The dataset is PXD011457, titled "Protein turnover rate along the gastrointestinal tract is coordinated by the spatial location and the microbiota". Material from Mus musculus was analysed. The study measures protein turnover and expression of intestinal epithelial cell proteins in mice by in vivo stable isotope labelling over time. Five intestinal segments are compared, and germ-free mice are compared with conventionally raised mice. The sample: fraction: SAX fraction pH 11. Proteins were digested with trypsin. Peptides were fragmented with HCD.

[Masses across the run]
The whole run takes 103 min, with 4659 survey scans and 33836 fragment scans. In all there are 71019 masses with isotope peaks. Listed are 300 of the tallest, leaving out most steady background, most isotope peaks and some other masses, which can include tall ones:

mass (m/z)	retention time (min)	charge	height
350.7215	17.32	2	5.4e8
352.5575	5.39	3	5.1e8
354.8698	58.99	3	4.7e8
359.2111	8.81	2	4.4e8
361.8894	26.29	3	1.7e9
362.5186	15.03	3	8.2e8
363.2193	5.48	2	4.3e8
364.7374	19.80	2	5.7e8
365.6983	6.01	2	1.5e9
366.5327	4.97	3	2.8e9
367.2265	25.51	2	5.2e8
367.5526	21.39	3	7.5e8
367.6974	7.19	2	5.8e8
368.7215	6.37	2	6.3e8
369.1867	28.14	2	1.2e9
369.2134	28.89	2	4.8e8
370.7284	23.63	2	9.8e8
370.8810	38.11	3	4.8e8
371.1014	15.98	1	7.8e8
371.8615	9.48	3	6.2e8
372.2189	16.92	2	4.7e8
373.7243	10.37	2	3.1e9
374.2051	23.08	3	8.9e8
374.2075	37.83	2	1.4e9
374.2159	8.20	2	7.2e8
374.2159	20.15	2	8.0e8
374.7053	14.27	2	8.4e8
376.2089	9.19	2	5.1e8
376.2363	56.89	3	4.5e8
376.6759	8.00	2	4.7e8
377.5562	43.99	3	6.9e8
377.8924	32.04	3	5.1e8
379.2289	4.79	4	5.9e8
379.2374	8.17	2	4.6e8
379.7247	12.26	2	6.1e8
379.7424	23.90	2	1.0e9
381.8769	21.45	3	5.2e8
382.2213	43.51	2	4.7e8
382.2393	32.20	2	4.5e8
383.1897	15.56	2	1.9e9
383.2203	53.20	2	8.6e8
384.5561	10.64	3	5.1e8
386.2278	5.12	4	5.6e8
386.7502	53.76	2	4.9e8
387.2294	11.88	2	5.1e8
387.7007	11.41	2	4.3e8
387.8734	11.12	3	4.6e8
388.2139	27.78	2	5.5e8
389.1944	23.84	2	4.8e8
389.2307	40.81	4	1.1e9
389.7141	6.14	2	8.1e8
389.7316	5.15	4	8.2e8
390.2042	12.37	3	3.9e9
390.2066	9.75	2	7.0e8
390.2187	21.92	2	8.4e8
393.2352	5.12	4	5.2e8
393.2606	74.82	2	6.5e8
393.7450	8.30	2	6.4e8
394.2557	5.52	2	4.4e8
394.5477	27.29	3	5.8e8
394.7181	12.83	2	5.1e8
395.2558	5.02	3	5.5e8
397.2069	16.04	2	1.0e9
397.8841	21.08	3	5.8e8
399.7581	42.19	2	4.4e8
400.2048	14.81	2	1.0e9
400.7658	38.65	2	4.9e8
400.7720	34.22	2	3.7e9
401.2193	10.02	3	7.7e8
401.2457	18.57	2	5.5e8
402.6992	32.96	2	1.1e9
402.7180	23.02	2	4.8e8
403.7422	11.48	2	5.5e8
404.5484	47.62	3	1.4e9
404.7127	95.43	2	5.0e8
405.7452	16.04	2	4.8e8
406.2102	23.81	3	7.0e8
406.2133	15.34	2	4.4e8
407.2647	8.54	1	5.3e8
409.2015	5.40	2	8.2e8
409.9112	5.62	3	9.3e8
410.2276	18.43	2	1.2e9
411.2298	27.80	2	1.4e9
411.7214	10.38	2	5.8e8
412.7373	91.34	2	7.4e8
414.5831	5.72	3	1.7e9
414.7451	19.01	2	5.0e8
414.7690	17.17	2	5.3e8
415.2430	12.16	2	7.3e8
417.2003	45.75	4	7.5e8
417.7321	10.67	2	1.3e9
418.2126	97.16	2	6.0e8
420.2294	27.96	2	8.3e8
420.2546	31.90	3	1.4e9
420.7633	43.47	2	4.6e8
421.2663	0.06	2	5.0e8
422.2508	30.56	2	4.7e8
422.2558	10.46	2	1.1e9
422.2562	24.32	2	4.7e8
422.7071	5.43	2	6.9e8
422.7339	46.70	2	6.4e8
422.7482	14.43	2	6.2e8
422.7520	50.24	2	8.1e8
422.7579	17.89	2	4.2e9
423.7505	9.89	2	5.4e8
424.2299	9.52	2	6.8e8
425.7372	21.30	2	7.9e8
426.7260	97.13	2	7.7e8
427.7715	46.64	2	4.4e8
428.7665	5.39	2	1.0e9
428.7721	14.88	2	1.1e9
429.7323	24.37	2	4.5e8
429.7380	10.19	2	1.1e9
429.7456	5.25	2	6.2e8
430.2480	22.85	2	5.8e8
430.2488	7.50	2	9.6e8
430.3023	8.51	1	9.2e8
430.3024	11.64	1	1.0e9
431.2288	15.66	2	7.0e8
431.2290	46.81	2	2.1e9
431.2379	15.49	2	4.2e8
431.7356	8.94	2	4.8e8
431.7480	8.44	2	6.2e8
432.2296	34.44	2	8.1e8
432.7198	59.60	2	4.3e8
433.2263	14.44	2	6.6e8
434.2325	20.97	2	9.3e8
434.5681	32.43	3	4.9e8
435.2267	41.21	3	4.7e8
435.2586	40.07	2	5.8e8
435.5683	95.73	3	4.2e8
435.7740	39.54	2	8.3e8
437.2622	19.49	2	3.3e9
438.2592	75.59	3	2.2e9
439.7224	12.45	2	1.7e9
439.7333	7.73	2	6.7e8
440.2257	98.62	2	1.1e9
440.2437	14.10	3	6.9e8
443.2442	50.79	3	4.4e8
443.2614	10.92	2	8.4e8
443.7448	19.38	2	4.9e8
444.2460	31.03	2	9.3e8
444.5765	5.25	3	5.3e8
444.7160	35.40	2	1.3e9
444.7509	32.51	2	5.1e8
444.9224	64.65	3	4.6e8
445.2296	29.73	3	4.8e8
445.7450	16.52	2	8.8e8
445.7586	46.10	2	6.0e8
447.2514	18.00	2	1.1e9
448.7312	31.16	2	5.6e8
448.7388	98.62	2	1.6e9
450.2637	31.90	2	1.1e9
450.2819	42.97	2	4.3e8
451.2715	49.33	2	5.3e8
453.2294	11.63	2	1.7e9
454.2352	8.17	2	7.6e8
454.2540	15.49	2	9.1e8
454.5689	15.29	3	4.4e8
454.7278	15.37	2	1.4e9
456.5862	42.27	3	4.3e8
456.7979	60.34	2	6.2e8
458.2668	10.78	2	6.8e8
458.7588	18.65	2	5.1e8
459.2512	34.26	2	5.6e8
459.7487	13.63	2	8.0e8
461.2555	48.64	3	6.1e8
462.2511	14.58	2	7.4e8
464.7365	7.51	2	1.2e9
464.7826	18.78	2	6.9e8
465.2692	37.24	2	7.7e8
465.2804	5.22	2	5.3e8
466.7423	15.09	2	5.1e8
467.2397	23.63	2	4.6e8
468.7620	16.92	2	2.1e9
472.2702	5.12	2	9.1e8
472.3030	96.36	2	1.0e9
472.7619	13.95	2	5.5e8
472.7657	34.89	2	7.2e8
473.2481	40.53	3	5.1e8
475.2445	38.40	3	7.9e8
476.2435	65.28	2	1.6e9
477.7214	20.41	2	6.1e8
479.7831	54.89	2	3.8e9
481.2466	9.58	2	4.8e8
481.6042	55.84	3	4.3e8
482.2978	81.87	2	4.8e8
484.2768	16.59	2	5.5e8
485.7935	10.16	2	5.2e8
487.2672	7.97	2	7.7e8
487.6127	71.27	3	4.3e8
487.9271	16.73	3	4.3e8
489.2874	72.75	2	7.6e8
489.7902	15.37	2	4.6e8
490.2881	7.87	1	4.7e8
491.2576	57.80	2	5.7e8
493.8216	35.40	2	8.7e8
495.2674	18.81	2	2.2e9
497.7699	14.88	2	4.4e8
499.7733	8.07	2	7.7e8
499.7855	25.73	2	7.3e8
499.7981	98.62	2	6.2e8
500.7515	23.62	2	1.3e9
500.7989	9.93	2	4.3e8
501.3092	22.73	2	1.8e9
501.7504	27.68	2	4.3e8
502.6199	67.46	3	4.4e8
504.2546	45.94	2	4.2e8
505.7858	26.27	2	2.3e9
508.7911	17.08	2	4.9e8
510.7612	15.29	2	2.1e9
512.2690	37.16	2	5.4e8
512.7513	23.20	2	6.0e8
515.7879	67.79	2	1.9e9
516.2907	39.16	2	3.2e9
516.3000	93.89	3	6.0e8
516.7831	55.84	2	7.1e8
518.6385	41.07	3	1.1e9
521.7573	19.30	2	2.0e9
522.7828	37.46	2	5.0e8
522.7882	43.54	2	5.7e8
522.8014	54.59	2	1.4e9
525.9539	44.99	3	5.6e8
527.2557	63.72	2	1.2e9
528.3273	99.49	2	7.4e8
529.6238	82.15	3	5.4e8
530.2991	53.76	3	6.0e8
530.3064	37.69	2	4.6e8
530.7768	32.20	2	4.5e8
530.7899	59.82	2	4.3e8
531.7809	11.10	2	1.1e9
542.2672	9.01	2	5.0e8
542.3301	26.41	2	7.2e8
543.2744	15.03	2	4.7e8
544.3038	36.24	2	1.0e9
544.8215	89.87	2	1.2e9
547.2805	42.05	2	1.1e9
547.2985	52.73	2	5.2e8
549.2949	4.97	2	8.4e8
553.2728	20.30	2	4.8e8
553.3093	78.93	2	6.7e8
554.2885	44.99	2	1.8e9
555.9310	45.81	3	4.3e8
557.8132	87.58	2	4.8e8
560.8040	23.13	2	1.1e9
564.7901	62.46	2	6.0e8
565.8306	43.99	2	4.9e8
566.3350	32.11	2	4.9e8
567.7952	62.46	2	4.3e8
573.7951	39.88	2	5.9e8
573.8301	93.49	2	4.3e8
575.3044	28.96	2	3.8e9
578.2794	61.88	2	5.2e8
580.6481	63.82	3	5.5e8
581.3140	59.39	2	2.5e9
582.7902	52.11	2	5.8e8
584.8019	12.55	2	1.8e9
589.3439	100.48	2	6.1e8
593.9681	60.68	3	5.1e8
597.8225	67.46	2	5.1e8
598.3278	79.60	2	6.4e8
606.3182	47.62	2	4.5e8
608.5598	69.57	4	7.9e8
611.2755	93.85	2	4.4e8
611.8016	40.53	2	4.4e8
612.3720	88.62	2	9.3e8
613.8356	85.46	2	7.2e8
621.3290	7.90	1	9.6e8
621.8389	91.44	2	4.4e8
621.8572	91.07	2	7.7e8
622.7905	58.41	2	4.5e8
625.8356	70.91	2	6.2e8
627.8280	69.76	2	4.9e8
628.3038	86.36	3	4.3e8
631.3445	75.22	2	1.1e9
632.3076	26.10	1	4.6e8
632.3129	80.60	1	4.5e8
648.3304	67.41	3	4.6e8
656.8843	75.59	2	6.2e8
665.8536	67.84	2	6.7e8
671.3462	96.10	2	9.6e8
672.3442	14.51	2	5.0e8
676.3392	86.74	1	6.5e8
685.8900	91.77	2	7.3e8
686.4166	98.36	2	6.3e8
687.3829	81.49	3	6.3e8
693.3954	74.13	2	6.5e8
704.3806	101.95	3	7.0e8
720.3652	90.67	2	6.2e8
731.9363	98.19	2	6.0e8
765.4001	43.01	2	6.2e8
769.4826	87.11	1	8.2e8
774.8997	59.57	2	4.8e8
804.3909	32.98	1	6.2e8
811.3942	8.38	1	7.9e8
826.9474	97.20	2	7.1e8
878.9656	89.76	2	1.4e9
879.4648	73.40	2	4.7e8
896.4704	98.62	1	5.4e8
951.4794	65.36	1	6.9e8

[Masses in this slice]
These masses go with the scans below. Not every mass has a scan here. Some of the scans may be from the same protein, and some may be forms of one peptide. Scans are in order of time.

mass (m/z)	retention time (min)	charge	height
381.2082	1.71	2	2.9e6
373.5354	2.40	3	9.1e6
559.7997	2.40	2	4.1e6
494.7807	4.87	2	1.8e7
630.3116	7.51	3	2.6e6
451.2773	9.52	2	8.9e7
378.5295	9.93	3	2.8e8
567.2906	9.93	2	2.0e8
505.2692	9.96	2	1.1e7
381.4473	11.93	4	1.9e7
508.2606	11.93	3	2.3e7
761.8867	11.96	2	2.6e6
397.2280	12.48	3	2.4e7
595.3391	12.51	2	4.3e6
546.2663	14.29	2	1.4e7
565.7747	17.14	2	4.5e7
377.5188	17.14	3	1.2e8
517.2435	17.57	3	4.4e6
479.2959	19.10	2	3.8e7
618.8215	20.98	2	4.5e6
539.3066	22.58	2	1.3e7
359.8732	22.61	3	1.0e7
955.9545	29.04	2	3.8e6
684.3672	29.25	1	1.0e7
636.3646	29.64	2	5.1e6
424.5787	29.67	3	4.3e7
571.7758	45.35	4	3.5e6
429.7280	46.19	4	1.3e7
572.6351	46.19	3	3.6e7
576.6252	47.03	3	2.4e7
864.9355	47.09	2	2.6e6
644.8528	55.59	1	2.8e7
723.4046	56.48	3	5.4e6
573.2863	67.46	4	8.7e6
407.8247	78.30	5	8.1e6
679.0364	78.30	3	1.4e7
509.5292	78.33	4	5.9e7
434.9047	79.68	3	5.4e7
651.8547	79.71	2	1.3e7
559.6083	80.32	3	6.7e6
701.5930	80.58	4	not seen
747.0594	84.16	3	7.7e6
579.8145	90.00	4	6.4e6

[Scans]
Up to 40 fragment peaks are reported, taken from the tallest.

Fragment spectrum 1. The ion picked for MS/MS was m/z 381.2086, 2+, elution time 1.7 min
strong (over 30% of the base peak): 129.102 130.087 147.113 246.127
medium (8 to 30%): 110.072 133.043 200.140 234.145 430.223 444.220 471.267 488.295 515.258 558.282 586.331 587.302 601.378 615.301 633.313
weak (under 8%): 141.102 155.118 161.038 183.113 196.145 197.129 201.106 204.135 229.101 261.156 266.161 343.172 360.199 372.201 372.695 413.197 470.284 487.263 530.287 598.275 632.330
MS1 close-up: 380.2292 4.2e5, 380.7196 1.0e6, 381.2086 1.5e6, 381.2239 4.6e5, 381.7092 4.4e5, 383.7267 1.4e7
ID: C[Carbamidomethyl]IRAGGK [very high, 99%]
Assigned peaks:
ion	m/z
y1-H2O	129.102
y1-NH3	130.087
a1	133.043
y1	147.113
y2	204.135
a2	246.127
y3	261.156
precursor-H2O^2	372.201
precursor-NH3^2	372.695
b3-NH3	413.197
b3	430.223
y5-NH3	471.267
y5	488.295
a5	530.287
b5	558.282
b6-NH3	598.275
y6	601.378
b6	615.301

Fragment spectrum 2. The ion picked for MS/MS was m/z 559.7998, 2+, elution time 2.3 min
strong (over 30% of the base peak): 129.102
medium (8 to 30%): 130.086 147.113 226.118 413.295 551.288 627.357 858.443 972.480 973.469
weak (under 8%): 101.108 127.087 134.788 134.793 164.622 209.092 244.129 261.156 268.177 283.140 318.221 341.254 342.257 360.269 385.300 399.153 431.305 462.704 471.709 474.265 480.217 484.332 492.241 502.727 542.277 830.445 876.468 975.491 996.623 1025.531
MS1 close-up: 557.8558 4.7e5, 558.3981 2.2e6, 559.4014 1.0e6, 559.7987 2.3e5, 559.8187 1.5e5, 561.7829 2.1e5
ID: KRNLDSSGNK [high, 90%]
Assigned peaks:
ion	m/z
a1	101.108
y1-H2O	129.102
y1-NH3	130.086
y1	147.113
y2-NH3	244.129
y2	261.156
b2-NH3	268.177
y5	492.241
precursor-NH3^2	551.288
b5	627.357
a8	830.445
b8	858.443
b9	972.480
y9-NH3	973.469

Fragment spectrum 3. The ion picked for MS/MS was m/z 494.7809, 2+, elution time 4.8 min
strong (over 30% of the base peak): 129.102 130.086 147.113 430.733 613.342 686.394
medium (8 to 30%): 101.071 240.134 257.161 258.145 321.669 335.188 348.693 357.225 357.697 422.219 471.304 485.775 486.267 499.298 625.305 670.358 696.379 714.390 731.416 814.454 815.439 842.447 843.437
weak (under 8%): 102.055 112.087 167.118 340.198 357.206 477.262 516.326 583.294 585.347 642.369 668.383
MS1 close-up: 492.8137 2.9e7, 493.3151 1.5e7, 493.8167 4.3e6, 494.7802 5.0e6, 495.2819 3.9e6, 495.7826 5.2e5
ID: LSRAANTQK [very high, 99%]
Assigned peaks:
ion	m/z
imm(Q)	101.071
imm(R-NH3)	112.087
y1-H2O	129.102
y1-NH3	130.086
y1	147.113
y2-H2O	257.161
y2-NH3	258.145
b3-NH3	340.198
b7-H2O^2	348.693
b3	357.225
b7^2	357.697
a5	471.304
precursor-H2O^2	485.775
precursor-NH3^2	486.267
b5	499.298
a6	585.347
b6	613.342
a7	686.394
b7-H2O	696.379
b7	714.390
a8	814.454
b8	842.447

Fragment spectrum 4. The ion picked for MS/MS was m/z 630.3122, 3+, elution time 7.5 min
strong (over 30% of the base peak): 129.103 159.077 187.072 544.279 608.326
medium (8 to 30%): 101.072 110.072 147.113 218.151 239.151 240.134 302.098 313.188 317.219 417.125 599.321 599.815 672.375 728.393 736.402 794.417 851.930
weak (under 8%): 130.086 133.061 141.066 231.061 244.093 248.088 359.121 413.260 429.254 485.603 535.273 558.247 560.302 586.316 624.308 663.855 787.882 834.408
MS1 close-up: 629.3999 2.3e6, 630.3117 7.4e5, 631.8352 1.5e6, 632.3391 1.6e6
ID: DADDQKPGPSERSRTTK at M+1 [high, 90%]
Assigned peaks:
ion	m/z
imm(Q)	101.072
y1-H2O	129.103
y1-NH3	130.086
y1	147.113
a2	159.077
b2	187.072
int(DD)	231.061
int(DQ)	244.093
b3	302.098
int(DDQ)	359.121
b4	417.125
y11-H2O^2	599.321
y11-NH3^2	599.815
y11^2	608.326
precursor-NH3^3	624.308
y12-NH3^2	663.855
y12^2	672.375
y13^2	736.402

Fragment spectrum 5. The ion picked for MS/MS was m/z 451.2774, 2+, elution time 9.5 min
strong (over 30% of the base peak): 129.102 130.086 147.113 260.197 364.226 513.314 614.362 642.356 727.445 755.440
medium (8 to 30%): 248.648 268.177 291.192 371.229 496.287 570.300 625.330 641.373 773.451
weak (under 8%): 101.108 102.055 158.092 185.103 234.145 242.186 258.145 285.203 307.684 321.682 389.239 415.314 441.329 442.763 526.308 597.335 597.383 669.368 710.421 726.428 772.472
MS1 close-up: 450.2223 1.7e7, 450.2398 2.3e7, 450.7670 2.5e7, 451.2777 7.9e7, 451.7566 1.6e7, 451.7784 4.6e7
ID: KRLDELK [very high, 98%]
Assigned peaks:
ion	m/z
a1	101.108
imm(E)	102.055
y1-H2O	129.102
y1-NH3	130.086
y1	147.113
y2-H2O	242.186
b4-NH3^2	248.648
y2	260.197
b2-NH3	268.177
b2	285.203
b5^2	321.682
y3-H2O	371.229
y3	389.239
precursor-NH3^2	442.763
b4-NH3	496.287
b4	513.314
a5	614.362
b5-NH3	625.330
b5	642.356
a6	727.445
b6	755.440
y6	773.451

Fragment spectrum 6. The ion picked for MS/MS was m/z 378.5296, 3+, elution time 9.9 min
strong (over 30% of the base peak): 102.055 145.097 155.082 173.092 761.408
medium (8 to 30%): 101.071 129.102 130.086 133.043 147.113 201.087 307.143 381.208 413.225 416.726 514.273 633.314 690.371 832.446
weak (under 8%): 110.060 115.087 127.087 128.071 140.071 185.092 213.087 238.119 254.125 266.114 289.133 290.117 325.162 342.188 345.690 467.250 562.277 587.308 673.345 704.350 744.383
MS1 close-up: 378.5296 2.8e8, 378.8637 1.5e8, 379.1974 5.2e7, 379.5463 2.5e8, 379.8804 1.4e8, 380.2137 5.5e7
ID: AETAANRIC[Carbamidomethyl]K [very high, 99%]
Assigned peaks:
ion	m/z
imm(E)	102.055
y1-H2O	129.102
y1-NH3	130.086
imm(C(cam))	133.043
y1	147.113
a2	173.092
b2	201.087
y2-H2O	289.133
y2-NH3	290.117
y2	307.143
int(ANR)	342.188
y5^2	345.690
y6^2	381.208
int(AANR)	413.225
y7^2	416.726
y8^2	467.250
y5-NH3	673.345
y5	690.371
y6-NH3	744.383
y6	761.408
y7	832.446

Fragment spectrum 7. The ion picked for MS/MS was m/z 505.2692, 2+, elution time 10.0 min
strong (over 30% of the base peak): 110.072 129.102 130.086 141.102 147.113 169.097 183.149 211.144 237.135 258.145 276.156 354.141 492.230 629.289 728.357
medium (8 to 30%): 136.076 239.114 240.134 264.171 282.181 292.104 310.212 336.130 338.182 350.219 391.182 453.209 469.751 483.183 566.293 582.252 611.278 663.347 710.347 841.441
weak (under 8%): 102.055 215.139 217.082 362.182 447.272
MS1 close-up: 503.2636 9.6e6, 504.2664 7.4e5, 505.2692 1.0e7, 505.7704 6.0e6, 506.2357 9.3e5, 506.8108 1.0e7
ID: APIVHTDEK [very high, 99%]
Assigned peaks:
ion	m/z
imm(E)	102.055
imm(H)	110.072
y1-H2O	129.102
y1-NH3	130.086
a2	141.102
y1	147.113
b2	169.097
int(PI-CO)	183.149
int(PI)	211.144
int(TD)	217.082
int(VH)	237.135
int(HT)	239.114
y2-H2O	258.145
b3-H2O	264.171
y2	276.156
b3	282.181
int(PIV)	310.212
int(HTD-H2O)	336.130
int(VHT)	338.182
int(IVH)	350.219
int(HTD)	354.141
y3	391.182
int(PIVH)	447.272
int(VHTD)	453.209
y8^2	469.751
int(HTDE)	483.183
y4	492.230
y5-H2O	611.278
y5	629.289
int(PIVHTD)	663.347
y6-H2O	710.347
y6	728.357
y7	841.441

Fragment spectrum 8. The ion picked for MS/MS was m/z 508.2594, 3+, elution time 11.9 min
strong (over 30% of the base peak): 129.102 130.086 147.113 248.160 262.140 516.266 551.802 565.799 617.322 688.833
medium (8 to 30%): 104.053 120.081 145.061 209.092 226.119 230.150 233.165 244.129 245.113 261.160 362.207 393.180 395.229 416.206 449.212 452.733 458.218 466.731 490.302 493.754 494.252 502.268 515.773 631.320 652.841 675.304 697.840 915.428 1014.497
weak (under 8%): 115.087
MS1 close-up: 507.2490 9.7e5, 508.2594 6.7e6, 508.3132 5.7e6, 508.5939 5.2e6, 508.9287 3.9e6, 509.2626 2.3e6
ID: SGSRGTERTVVMDK [very high, 99%]
Assigned peaks:
ion	m/z
imm(M)	104.053
y1-H2O	129.102
y1-NH3	130.086
b2	145.061
y1	147.113
y2-H2O	244.129
y2-NH3	245.113
y2	262.140
y3	393.180
b8^2	416.206
b9-NH3^2	458.218
b9^2	466.731
b10^2	516.266
b11^2	565.799
b12^2	631.320
b7	675.304
b13^2	688.833
b9-NH3	915.428
b10-NH3	1014.497

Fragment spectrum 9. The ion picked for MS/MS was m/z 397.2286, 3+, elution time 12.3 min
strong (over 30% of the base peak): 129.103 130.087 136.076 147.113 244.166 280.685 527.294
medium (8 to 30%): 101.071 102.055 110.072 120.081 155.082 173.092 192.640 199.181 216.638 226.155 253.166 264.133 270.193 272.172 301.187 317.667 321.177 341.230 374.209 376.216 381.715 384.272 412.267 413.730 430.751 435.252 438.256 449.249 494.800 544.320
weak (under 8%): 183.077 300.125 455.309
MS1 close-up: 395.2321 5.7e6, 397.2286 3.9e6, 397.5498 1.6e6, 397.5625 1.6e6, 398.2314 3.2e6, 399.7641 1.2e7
ID: LRAADQYKPK [very high, 99%]
Assigned peaks:
ion	m/z
imm(Q)	101.071
y1-H2O	129.103
y1-NH3	130.087
imm(Y)	136.076
y1	147.113
y2-H2O	226.155
y2	244.166
b2-NH3	253.166
b2	270.193
b3	341.230
a4	384.272
b4	412.267
b5	527.294

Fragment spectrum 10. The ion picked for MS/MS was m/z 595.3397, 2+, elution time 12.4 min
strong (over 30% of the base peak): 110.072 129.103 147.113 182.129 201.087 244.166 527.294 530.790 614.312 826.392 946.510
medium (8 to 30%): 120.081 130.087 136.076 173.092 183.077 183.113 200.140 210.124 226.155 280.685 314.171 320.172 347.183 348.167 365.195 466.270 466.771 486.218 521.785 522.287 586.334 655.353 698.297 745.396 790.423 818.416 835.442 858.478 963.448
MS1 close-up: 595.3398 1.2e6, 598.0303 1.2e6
Same neutral mass as scan 9, in a different charge state and at about the same time. Shared peaks include that scan's b5, y1 and y2.
ID: LRAADQYKPK [very high, 98%]
Assigned peaks:
ion	m/z
y1-H2O	129.103
y1-NH3	130.087
imm(Y)	136.076
y1	147.113
y2-H2O	226.155
y2	244.166
b9^2	522.287
b5	527.294
precursor-H2O^2	586.334
b6	655.353
a7	790.423
b7	818.416
b8	946.510

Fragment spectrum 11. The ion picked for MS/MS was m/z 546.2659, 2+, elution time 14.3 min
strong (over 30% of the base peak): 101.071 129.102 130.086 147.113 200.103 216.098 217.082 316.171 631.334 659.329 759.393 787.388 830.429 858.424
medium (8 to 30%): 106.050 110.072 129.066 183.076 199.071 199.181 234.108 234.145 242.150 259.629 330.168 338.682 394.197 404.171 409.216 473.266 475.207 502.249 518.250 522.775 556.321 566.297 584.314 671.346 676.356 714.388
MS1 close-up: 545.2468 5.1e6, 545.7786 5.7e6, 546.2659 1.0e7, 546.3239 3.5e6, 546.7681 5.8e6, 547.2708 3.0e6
ID: SC[Carbamidomethyl]RAALQAQS [very high, 99%]
Assigned peaks:
ion	m/z
imm(Q)	101.071
y1	106.050
y2-H2O	216.098
y2-NH3	217.082
y2	234.108
b6^2	330.168
b7^2	394.197
b3	404.171
b4	475.207
a6	631.334
b6	659.329
a7	759.393
b7	787.388
a8	830.429
b8	858.424

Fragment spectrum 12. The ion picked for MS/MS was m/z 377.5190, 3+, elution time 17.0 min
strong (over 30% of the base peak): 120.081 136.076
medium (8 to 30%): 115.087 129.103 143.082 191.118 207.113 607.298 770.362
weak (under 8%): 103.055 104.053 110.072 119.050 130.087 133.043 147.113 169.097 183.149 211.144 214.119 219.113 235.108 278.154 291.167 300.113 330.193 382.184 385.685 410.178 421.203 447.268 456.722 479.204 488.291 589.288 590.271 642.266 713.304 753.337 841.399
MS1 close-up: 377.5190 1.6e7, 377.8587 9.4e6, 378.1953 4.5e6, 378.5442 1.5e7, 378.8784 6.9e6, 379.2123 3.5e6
ID: FAAAYC[Carbamidomethyl]RSGK [very high, 99%]
Assigned peaks:
ion	m/z
int(AA-CO)	115.087
imm(F)	120.081
y1-H2O	129.103
y1-NH3	130.087
imm(C(cam))	133.043
imm(Y)	136.076
int(AA)	143.082
y1	147.113
a2	191.118
int(AY-CO)	207.113
int(AAA)	214.119
b2	219.113
int(AY)	235.108
y3	291.167
y6^2	385.685
y7^2	421.203
y4	447.268
y8^2	456.722
y5-H2O	589.288
y5-NH3	590.271
y5	607.298
y6-NH3	753.337
y6	770.362
y7	841.399

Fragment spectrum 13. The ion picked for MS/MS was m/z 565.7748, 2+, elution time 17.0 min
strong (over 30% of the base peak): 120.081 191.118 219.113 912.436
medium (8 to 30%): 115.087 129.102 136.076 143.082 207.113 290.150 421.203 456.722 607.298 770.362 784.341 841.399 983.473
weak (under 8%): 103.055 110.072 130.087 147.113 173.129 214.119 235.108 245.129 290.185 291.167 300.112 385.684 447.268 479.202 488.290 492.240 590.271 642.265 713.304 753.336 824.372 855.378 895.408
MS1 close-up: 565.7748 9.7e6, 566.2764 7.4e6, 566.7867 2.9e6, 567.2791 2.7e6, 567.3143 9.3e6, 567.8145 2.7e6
The same neutral mass as scan 12, at another charge and at about the same time. Shared peaks include that scan's y3, y4, y5, y6, y6^2, y7, y7^2 and y8^2.
ID: FAAAYC[Carbamidomethyl]RSGK [very high, 99%]
Assigned peaks:
ion	m/z
int(AA-CO)	115.087
imm(F)	120.081
y1-H2O	129.102
y1-NH3	130.087
imm(Y)	136.076
int(AA)	143.082
y1	147.113
a2	191.118
int(AY-CO)	207.113
int(AAA)	214.119
b2	219.113
int(AY)	235.108
b3	290.150
y3	291.167
y6^2	385.684
y7^2	421.203
y4	447.268
y8^2	456.722
y9^2	492.240
y5-NH3	590.271
y5	607.298
y6-NH3	753.336
y6	770.362
y7-NH3	824.372
y7	841.399
y8-NH3	895.408
y8	912.436
y9	983.473

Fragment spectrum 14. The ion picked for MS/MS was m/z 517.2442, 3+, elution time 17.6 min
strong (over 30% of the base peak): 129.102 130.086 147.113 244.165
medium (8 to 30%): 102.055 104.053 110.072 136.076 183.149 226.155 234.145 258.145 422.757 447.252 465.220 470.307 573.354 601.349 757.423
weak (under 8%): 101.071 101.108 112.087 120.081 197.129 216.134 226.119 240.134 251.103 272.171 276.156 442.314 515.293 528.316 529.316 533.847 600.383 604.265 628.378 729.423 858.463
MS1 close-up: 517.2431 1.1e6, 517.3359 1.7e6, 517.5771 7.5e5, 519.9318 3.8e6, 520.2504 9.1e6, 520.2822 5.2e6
ID: KVDYDSRDYSSSK [high, 90%]
Assigned peaks:
ion	m/z
a1	101.108
imm(R-NH3)	112.087
y1-H2O	129.102
y1-NH3	130.086
imm(Y)	136.076
y1	147.113
y2-H2O	216.134
y2	234.145
y8^2	465.220
y10^2	604.265

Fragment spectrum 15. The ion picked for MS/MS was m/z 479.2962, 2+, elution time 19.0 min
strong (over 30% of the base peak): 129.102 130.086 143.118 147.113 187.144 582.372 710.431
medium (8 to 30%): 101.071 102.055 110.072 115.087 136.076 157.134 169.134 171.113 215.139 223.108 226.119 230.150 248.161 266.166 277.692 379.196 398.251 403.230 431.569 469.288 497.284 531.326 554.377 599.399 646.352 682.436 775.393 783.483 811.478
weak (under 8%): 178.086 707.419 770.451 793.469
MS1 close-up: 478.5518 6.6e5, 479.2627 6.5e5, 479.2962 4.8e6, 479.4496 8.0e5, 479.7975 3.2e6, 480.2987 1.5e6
ID: GLARALQTK [very high, 99%]
Assigned peaks:
ion	m/z
imm(Q)	101.071
y1-H2O	129.102
y1-NH3	130.086
a2	143.118
y1	147.113
b2	171.113
y2-H2O	230.150
y2	248.161
b4	398.251
b5	469.288
a6	554.377
b6	582.372
a7	682.436
b7	710.431
y7-NH3	770.451
a8	783.483
b8-H2O	793.469
b8	811.478

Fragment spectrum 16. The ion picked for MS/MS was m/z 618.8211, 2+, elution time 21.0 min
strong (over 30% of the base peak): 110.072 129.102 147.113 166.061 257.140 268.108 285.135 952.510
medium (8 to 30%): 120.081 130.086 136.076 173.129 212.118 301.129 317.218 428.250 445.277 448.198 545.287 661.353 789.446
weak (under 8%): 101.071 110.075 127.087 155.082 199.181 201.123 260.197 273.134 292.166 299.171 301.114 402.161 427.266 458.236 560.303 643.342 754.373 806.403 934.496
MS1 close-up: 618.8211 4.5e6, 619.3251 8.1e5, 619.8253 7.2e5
ID: FHYKTDQGIK [very high, 99%]
Assigned peaks:
ion	m/z
imm(Q)	101.071
imm(H)	110.072
imm(F)	120.081
y1-H2O	129.102
y1-NH3	130.086
imm(Y)	136.076
y1	147.113
a2	257.140
y2	260.197
int(HY-CO)	273.134
b2	285.135
int(YK)	292.166
int(QGI)	299.171
int(DQG)	301.114
int(HY)	301.129
y3	317.218
int(TDQG)	402.161
y4-H2O	427.266
y4-NH3	428.250
y4	445.277
b3	448.198
y9^2	545.287
y5	560.303
y6-H2O	643.342
y6	661.353
y7	789.446
y8-H2O	934.496
y8	952.510

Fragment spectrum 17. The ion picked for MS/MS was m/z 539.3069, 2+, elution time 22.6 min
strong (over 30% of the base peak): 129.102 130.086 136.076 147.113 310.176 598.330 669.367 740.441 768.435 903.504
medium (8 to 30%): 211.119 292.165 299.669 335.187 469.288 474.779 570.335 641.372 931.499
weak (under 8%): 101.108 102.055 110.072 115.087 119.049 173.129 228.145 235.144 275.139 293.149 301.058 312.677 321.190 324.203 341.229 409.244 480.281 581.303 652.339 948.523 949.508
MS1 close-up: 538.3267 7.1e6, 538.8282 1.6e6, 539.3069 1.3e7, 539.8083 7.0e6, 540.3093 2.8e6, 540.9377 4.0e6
ID: ARIQEAVYK [very high, 99%]
Assigned peaks:
ion	m/z
imm(K)	101.108
imm(E)	102.055
y1-H2O	129.102
y1-NH3	130.086
imm(Y)	136.076
y1	147.113
b2-NH3	211.119
b2	228.145
b4^2	235.144
y2-H2O	292.165
y2-NH3	293.149
b5^2	299.669
y2	310.176
b3-NH3	324.203
b6^2	335.187
b3	341.229
y3	409.244
b4	469.288
y4	480.281
a5	570.335
b5-NH3	581.303
b5	598.330
a6	641.372
b6-NH3	652.339
b6	669.367
a7	740.441
b7	768.435
a8	903.504
b8	931.499

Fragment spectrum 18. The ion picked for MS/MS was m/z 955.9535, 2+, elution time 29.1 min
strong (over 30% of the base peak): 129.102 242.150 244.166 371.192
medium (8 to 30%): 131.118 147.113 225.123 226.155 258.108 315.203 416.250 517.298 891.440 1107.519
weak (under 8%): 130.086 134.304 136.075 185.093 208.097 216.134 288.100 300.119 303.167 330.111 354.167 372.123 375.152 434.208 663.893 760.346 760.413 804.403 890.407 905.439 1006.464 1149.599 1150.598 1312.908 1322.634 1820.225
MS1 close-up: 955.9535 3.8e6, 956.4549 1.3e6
ID: LQEMSSKTDSATDTTAPK [very high, 99%]
Assigned peaks:
ion	m/z
y1-H2O	129.102
y1-NH3	130.086
y1	147.113
int(SK)	216.134
b2-NH3	225.123
y2-H2O	226.155
b2	242.150
y2	244.166
int(QE)	258.108
int(SSK)	303.167
y3	315.203
b3-NH3	354.167
b3	371.192
int(TDSA)	375.152
y4	416.250
int(MSSK)	434.208
y5	517.298
y17-H2O^2	890.407
y9	891.440
b8	905.439
y10	1006.464
y13	1322.634

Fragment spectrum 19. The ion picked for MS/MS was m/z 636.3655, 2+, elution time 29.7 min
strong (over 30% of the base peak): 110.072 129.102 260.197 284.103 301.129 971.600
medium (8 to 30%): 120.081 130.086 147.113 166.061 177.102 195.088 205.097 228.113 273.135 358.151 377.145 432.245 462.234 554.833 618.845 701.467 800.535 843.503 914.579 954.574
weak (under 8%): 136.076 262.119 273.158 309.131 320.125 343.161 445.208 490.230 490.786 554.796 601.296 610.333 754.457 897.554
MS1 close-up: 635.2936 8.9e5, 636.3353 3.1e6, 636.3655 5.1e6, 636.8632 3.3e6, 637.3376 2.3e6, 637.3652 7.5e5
ID: YHGNVTLLRAK [very high, 99%]
Assigned peaks:
ion	m/z
imm(H)	110.072
y1-H2O	129.102
y1-NH3	130.086
imm(Y)	136.076
y1	147.113
int(HG)	195.088
a2	273.135
b2	301.129
int(HGN)	309.131
b3	358.151
b10-NH3^2	554.796
y10^2	554.833
y6	701.467
y7	800.535
y8-NH3	897.554
y8	914.579
y9-NH3	954.574
y9	971.600

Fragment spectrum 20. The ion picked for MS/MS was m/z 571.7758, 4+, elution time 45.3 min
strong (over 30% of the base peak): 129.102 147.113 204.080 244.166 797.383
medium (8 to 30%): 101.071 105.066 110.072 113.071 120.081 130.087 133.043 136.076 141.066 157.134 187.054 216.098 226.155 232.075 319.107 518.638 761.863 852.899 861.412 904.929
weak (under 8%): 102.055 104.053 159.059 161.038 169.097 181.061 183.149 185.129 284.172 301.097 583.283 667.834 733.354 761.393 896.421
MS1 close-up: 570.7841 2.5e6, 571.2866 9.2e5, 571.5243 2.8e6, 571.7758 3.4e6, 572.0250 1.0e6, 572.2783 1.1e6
ID: unidentified

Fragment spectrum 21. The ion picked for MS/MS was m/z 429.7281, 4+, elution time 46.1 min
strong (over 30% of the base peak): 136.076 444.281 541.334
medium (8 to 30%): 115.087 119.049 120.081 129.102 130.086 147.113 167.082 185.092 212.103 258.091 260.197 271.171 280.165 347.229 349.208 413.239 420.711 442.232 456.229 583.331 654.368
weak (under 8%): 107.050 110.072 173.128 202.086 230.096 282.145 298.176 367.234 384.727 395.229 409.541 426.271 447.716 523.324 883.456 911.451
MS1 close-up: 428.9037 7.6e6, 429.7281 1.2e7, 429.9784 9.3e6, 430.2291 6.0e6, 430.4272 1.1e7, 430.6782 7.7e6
ID: SKRPNPC[Carbamidomethyl]AYTPPSLK [very high, 99%]
Assigned peaks:
ion	m/z
y1-H2O	129.102
y1-NH3	130.086
imm(Y)	136.076
y1	147.113
int(PS-H2O)	167.082
int(PS)	185.092
int(PN)	212.103
int(PC[Carbamidomethyl]-CO)	230.096
int(PC[Carbamidomethyl])	258.091
y2	260.197
y5^2	271.171
int(PSL-H2O)	280.165
int(PPS)	282.145
int(PSL)	298.176
y3	347.229
int(PPSL)	395.229
b7^2	420.711
y4-H2O	426.271
y4	444.281
b8-NH3^2	447.716
b8^2	456.229
y5-H2O	523.324
y5	541.334
b5	583.331
a8	883.456
b8	911.451

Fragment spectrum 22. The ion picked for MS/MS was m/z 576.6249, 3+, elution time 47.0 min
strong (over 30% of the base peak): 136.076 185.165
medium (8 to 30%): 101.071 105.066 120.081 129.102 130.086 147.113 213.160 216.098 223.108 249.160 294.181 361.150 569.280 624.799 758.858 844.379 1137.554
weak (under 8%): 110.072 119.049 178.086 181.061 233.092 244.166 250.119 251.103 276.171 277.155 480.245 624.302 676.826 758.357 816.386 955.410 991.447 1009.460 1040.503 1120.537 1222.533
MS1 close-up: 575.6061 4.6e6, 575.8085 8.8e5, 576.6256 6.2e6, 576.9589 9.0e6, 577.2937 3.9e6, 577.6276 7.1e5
ID: VIYSQPSTRSEGEFK [very high, 99%]
Assigned peaks:
ion	m/z
imm(Q)	101.071
imm(F)	120.081
y1-H2O	129.102
y1-NH3	130.086
imm(Y)	136.076
y1	147.113
a2	185.165
b2	213.160
int(SQ)	216.098
int(YS-CO)	223.108
int(YS-H2O)	233.092
int(YS)	251.103
y2-H2O	276.171
y2-NH3	277.155
y2	294.181
y4	480.245
y10^2	569.280
y11-H2O^2	624.302
y11-NH3^2	624.799
y12^2	676.826
y13^2	758.357
y13^2+i	758.858
y9	1040.503
y10-NH3	1120.537
y10	1137.554

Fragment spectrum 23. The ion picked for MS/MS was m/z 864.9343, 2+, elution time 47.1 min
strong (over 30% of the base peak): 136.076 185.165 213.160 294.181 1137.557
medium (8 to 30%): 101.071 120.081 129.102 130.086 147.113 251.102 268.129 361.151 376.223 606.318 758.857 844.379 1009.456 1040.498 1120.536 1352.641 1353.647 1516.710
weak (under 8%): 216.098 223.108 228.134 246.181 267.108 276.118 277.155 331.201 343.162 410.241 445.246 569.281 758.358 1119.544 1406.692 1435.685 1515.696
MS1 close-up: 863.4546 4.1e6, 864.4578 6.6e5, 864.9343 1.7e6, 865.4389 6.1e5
ID: VIYSQPSTRSEGEFK at M+1 [high, 90%]
Assigned peaks:
ion	m/z
imm(Q)	101.071
imm(F)	120.081
y1-H2O	129.102
y1-NH3	130.086
imm(Y)	136.076
y1	147.113
a2	185.165
b2	213.160
int(SQ)	216.098
int(YS-CO)	223.108
int(YS)	251.102
y2-NH3	277.155
y2	294.181
b3	376.223
b4-H2O	445.246
y10^2	569.281
y13^2	758.358
y13^2+i	758.857
y9	1040.498
y10-H2O	1119.544
y10-NH3	1120.536
y10	1137.557
y12	1352.641
y12+i	1353.647
y13	1515.696
y13+i	1516.710

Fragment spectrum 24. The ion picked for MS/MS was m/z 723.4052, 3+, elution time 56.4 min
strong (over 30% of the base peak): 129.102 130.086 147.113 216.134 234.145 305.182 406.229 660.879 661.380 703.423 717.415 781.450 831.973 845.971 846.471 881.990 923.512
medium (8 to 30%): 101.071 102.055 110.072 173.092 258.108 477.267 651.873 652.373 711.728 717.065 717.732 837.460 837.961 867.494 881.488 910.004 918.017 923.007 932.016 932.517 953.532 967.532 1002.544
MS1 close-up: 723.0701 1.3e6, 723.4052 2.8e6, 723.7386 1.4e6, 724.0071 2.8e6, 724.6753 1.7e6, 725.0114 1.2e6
ID: IVARRLHSAQTSIQEATASK at M+1 [high, 90%]
Assigned peaks:
ion	m/z
imm(Q)	101.071
imm(E)	102.055
imm(H)	110.072
y1-H2O	129.102
y1-NH3	130.086
y1	147.113
int(AT)	173.092
y2-H2O	216.134
y2	234.145
int(QE)	258.108
y3	305.182
y4	406.229
y5	477.267
b12-H2O^2	651.873
b12-H2O^2+i	652.373
b12^2	660.879
b12^2+i	661.380
precursor-H2O^3	717.065
b13^2	717.415
b14^2	781.450
b15-NH3^2	837.460
b15-NH3^2+i	837.961
b15^2	845.971
b15^2+i	846.471
b16^2	881.488
b16^2+i	881.990
b17-H2O^2	923.007
b17-H2O^2+i	923.512
b17^2	932.016
b17^2+i	932.517
b18^2	967.532
b19-NH3^2	1002.544

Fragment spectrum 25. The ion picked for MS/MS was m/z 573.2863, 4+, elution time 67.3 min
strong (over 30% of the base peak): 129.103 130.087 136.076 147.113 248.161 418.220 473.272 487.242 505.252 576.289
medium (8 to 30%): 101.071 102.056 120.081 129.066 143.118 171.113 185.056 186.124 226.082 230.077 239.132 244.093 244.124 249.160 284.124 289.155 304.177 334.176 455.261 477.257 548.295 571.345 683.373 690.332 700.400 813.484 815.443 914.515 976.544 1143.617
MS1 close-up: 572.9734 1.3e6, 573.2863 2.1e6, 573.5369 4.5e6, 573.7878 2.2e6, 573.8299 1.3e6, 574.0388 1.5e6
ID: RFNSANEDNVTQVRTFYTK [very high, 99%]
Assigned peaks:
ion	m/z
imm(Q)	101.071
imm(E)	102.056
imm(F)	120.081
y1-H2O	129.103
y1-NH3	130.087
imm(Y)	136.076
y1	147.113
int(NE-H2O)	226.082
int(DN)	230.077
int(NE)	244.093
b4-H2O^2	244.124
y2	248.161
b2	304.177
b3	418.220
a4	477.257
b4-H2O	487.242
b4	505.252
a5	548.295
b5	576.289
b6	690.332
y6	815.443
y7	914.515
y9	1143.617
Likely also present: VAYLQVPGTAK, 2+, precursor 573.83. Ions: b2 171.113, b3 334.176, y5 473.272, y7 700.400, y8 813.484, y9 976.544

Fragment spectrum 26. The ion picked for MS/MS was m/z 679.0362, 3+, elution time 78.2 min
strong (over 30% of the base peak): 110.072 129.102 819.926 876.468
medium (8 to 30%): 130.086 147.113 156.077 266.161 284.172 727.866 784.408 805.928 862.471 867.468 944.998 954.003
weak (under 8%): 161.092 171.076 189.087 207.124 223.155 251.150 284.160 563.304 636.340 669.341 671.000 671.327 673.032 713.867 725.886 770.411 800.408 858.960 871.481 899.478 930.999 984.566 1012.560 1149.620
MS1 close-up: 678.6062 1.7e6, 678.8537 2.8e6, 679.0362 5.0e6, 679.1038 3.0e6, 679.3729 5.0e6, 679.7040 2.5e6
ID: STLPDADREREAILAIHK [high, 90%]
Assigned peaks:
ion	m/z
imm(H)	110.072
y1-H2O	129.102
y1-NH3	130.086
y1	147.113
a2	161.092
b2-H2O	171.076
b2	189.087
int(IH-CO)	223.155
int(IH)	251.150
y2-H2O	266.161
b3-H2O	284.160
y2	284.172
b12^2	671.327
precursor-H2O^3	673.032
b13^2	727.866
b14^2	784.408
b15^2	819.926
y15-NH3^2	858.960
y15^2	867.468
b16^2	876.468
b17^2	944.998

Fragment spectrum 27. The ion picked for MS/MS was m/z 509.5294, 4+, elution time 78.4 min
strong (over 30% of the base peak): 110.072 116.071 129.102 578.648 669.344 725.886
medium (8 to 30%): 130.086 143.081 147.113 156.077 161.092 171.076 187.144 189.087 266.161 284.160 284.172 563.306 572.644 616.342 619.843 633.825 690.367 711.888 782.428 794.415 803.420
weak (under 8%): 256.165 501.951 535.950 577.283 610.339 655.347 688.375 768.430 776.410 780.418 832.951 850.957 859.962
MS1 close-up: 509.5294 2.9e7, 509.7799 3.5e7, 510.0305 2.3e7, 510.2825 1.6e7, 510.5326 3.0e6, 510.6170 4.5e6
Same neutral mass as scan 26, in a different charge state and at about the same time. Shared peaks include scan 26's b2, y1 and y2.
ID: STLPDADREREAILAIHK [low, 60%] or other [low, 40%]
Assigned peaks:
ion	m/z
imm(H)	110.072
y1-H2O	129.102
y1-NH3	130.086
y1	147.113
a2	161.092
b2-H2O	171.076
b2	189.087
y2-H2O	266.161
b3-H2O	284.160
y2	284.172
y15^3	578.648
y16^3	616.342

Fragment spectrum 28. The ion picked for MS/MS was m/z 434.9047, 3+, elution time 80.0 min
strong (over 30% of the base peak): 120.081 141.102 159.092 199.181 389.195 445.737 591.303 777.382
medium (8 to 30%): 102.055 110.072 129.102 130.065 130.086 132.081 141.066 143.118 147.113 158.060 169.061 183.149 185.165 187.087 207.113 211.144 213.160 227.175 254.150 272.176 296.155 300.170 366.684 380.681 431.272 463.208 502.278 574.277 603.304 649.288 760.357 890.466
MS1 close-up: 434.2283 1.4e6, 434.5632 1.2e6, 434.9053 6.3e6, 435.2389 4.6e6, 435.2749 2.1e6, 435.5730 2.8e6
ID: EGLLLWC[Carbamidomethyl]QRK [very high, 99%]
Assigned peaks:
ion	m/z
a1	102.055
y1-H2O	129.102
y1-NH3	130.086
y1	147.113
imm(W)	159.092
b2-H2O	169.061
int(LL-CO)	199.181
int(LL)	227.175
int(LW-CO)	272.176
y4^2	296.155
int(LW)	300.170
y5-NH3^2	380.681
y5^2	389.195
y3	431.272
y6^2	445.737
y7^2	502.278
y4-NH3	574.277
y4	591.303
y5-NH3	760.357
y5	777.382
y6	890.466

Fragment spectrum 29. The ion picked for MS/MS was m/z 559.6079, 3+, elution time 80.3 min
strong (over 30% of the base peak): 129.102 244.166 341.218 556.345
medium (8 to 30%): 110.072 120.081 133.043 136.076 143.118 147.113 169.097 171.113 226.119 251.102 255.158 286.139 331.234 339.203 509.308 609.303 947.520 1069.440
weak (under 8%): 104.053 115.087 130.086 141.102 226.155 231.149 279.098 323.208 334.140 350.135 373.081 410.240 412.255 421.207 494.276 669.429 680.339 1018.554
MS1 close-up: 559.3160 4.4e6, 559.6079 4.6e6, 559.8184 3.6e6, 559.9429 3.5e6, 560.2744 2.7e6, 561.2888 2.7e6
ID: KFAFDAC[Carbamidomethyl]NDVPAPPK [very high, 99%]
Assigned peaks:
ion	m/z
imm(F)	120.081
y1-H2O	129.102
y1-NH3	130.086
imm(C(cam))	133.043
int(PA-CO)	141.102
y1	147.113
int(PA)	169.097
y3^2	171.113
y2-H2O	226.155
y2	244.166
y5^2	255.158
y3-H2O	323.208
int(AFD)	334.140
y3	341.218
y4	412.255
b4	494.276
y5	509.308
b5	609.303
b6	680.339
b9	1069.440
Likely also present: VADYIPQLAK, 2+, precursor 559.32. Ions: b3 286.139, y3 331.234, y5 556.345, y6 669.429, y8 947.520, y9 1018.554

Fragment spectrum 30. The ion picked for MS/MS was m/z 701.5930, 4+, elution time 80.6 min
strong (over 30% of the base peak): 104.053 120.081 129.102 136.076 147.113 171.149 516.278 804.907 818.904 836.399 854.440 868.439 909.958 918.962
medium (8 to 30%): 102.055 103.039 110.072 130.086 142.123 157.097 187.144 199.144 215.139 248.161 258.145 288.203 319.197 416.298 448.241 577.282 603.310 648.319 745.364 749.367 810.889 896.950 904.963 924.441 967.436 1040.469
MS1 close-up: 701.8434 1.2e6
ID: VVTNARSPGARC[Carbamidomethyl]YGFVTMSTAEEATK [very high, 99%]
Assigned peaks:
ion	m/z
imm(E)	102.055
imm(M)	104.053
imm(F)	120.081
y1-H2O	129.102
y1-NH3	130.086
imm(Y)	136.076
y1	147.113
a2	171.149
b2	199.144
y2	248.161
y3	319.197
y4	448.241
y5	577.282
y6	648.319
b14^2	745.364
y7	749.367
b15^2	818.904
y8	836.399
b16^2	868.439
b17-H2O^2	909.958
b17^2	918.962
y9	967.436

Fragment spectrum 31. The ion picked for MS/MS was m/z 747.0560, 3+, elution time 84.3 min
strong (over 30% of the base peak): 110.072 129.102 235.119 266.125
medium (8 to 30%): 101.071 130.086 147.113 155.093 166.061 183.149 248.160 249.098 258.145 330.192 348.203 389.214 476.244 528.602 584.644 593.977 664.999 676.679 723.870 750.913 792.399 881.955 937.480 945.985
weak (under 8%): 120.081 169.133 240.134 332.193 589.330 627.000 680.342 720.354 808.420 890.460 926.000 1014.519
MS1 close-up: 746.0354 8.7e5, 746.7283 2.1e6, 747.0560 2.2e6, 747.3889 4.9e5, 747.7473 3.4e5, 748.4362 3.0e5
ID: unknown

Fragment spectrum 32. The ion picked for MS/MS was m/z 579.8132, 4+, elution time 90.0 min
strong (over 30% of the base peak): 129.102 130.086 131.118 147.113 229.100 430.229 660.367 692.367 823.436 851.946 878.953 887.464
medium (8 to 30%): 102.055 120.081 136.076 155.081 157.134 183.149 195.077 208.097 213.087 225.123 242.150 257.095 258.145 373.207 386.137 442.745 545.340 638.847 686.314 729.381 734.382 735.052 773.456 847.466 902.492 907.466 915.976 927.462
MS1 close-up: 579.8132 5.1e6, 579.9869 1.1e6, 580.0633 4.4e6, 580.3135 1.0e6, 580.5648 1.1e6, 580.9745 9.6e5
ID: LQTNRDGAAILSYRVLDGPEK [high, 90%]
Assigned peaks:
ion	m/z
imm(E)	102.055
y1-H2O	129.102
y1-NH3	130.086
imm(Y)	136.076
y1	147.113
b2-NH3	225.123
b2	242.150
y2-H2O	258.145
y3	373.207
y4	430.229
y11^2	638.847
y19^3	692.367
y20^3	735.052
b9	927.462

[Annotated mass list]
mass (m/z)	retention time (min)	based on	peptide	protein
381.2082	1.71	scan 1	C[Carbamidomethyl]IRAGGK	Aars1
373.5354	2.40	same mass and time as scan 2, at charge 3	KRNLDSSGNK	Safb
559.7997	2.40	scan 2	KRNLDSSGNK	Safb
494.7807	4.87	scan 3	LSRAANTQK	Aars1
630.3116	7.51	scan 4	DADDQKPGPSERSRTTK at M+1	Safb
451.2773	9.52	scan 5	KRLDELK	Atp5me
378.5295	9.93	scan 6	AETAANRIC[Carbamidomethyl]K	Actn4 (or a close relative)
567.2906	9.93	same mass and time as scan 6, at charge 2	AETAANRIC[Carbamidomethyl]K	Actn4 (or a close relative)
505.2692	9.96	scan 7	APIVHTDEK	Nup210
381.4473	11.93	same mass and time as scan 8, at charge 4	SGSRGTERTVVMDK	Safb
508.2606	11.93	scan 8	SGSRGTERTVVMDK	Safb
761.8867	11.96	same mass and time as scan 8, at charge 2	SGSRGTERTVVMDK	Safb
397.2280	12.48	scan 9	LRAADQYKPK	Fasn
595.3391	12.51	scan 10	LRAADQYKPK	Fasn
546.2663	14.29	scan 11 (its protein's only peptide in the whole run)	SC[Carbamidomethyl]RAALQAQS	Grtp1 (rests on one peptide)
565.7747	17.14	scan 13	FAAAYC[Carbamidomethyl]RSGK	Pdha1
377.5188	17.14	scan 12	FAAAYC[Carbamidomethyl]RSGK	Pdha1
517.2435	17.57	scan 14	KVDYDSRDYSSSK	Rbbp6
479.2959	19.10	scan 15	GLARALQTK	Fasn
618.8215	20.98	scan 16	FHYKTDQGIK	Cat
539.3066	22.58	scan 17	ARIQEAVYK	Nup210
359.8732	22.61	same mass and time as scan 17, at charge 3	ARIQEAVYK	Nup210
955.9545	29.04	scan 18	LQEMSSKTDSATDTTAPK	Fasn
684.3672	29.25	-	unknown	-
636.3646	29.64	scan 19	YHGNVTLLRAK	Fasn
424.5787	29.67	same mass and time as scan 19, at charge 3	YHGNVTLLRAK	Fasn
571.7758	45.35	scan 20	unknown	-
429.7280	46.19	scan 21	SKRPNPC[Carbamidomethyl]AYTPPSLK	Ppp1r1b
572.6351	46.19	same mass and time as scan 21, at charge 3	SKRPNPC[Carbamidomethyl]AYTPPSLK	Ppp1r1b
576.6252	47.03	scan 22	VIYSQPSTRSEGEFK	F11r
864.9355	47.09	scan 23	VIYSQPSTRSEGEFK at M+1	F11r
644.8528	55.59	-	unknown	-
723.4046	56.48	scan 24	IVARRLHSAQTSIQEATASK at M+1	Nup210
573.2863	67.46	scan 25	RFNSANEDNVTQVRTFYTK	Cat
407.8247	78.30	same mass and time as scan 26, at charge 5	STLPDADREREAILAIHK	Actn4
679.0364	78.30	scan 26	STLPDADREREAILAIHK	Actn4
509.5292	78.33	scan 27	STLPDADREREAILAIHK (uncertain)	Actn4, if the peptide is right
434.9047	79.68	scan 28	EGLLLWC[Carbamidomethyl]QRK	Actn4 (or a close relative)
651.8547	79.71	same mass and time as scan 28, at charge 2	EGLLLWC[Carbamidomethyl]QRK	Actn4 (or a close relative)
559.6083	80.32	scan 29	KFAFDAC[Carbamidomethyl]NDVPAPPK	Safb (or a close relative)
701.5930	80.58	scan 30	VVTNARSPGARC[Carbamidomethyl]YGFVTMSTAEEATK	Safb
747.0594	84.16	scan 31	unknown	-
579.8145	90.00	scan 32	LQTNRDGAAILSYRVLDGPEK	Nup210

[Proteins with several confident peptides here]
- Scans 1 and 3: 2 peptides of Alanine--tRNA ligase, cytoplasmic (Aars1, Q8BGQ7). These scans cover residues 66-81 of its 968 residues.
- Scans 2, 4, 8, 29 and 30: 5 peptides of Scaffold attachment factor B1 (Safb, D3YXK2). These scans cover residues 45-54, 378-392, 459-484 and 560-590 of its 937 residues. 1 of the peptides could also come from a close relative.
- Scans 6, 26 and 28: 3 peptides of Alpha-actinin-4 (Actn4, P57780). These scans cover residues 168-177, 275-284 and 576-593 of its 912 residues. 2 of the peptides could also come from a close relative. Scan 27 may belong here too.
- Scans 7, 17, 24 and 32: 4 peptides of Nuclear pore membrane glycoprotein 210 (Nup210, Q9QY81). These scans cover residues 220-228, 1308-1337 and 1557-1576 of its 1886 residues.
- Scans 9, 10, 15, 18 and 19: 4 peptides of Fatty acid synthase (Fasn, P19096). These scans cover residues 1144-1152, 2181-2198, 2420-2429 and 2432-2442 of its 2504 residues.
- Scans 16 and 25: 2 peptides of Catalase (Cat, P24270). These scans cover residues 234-243 and 431-449 of its 527 residues.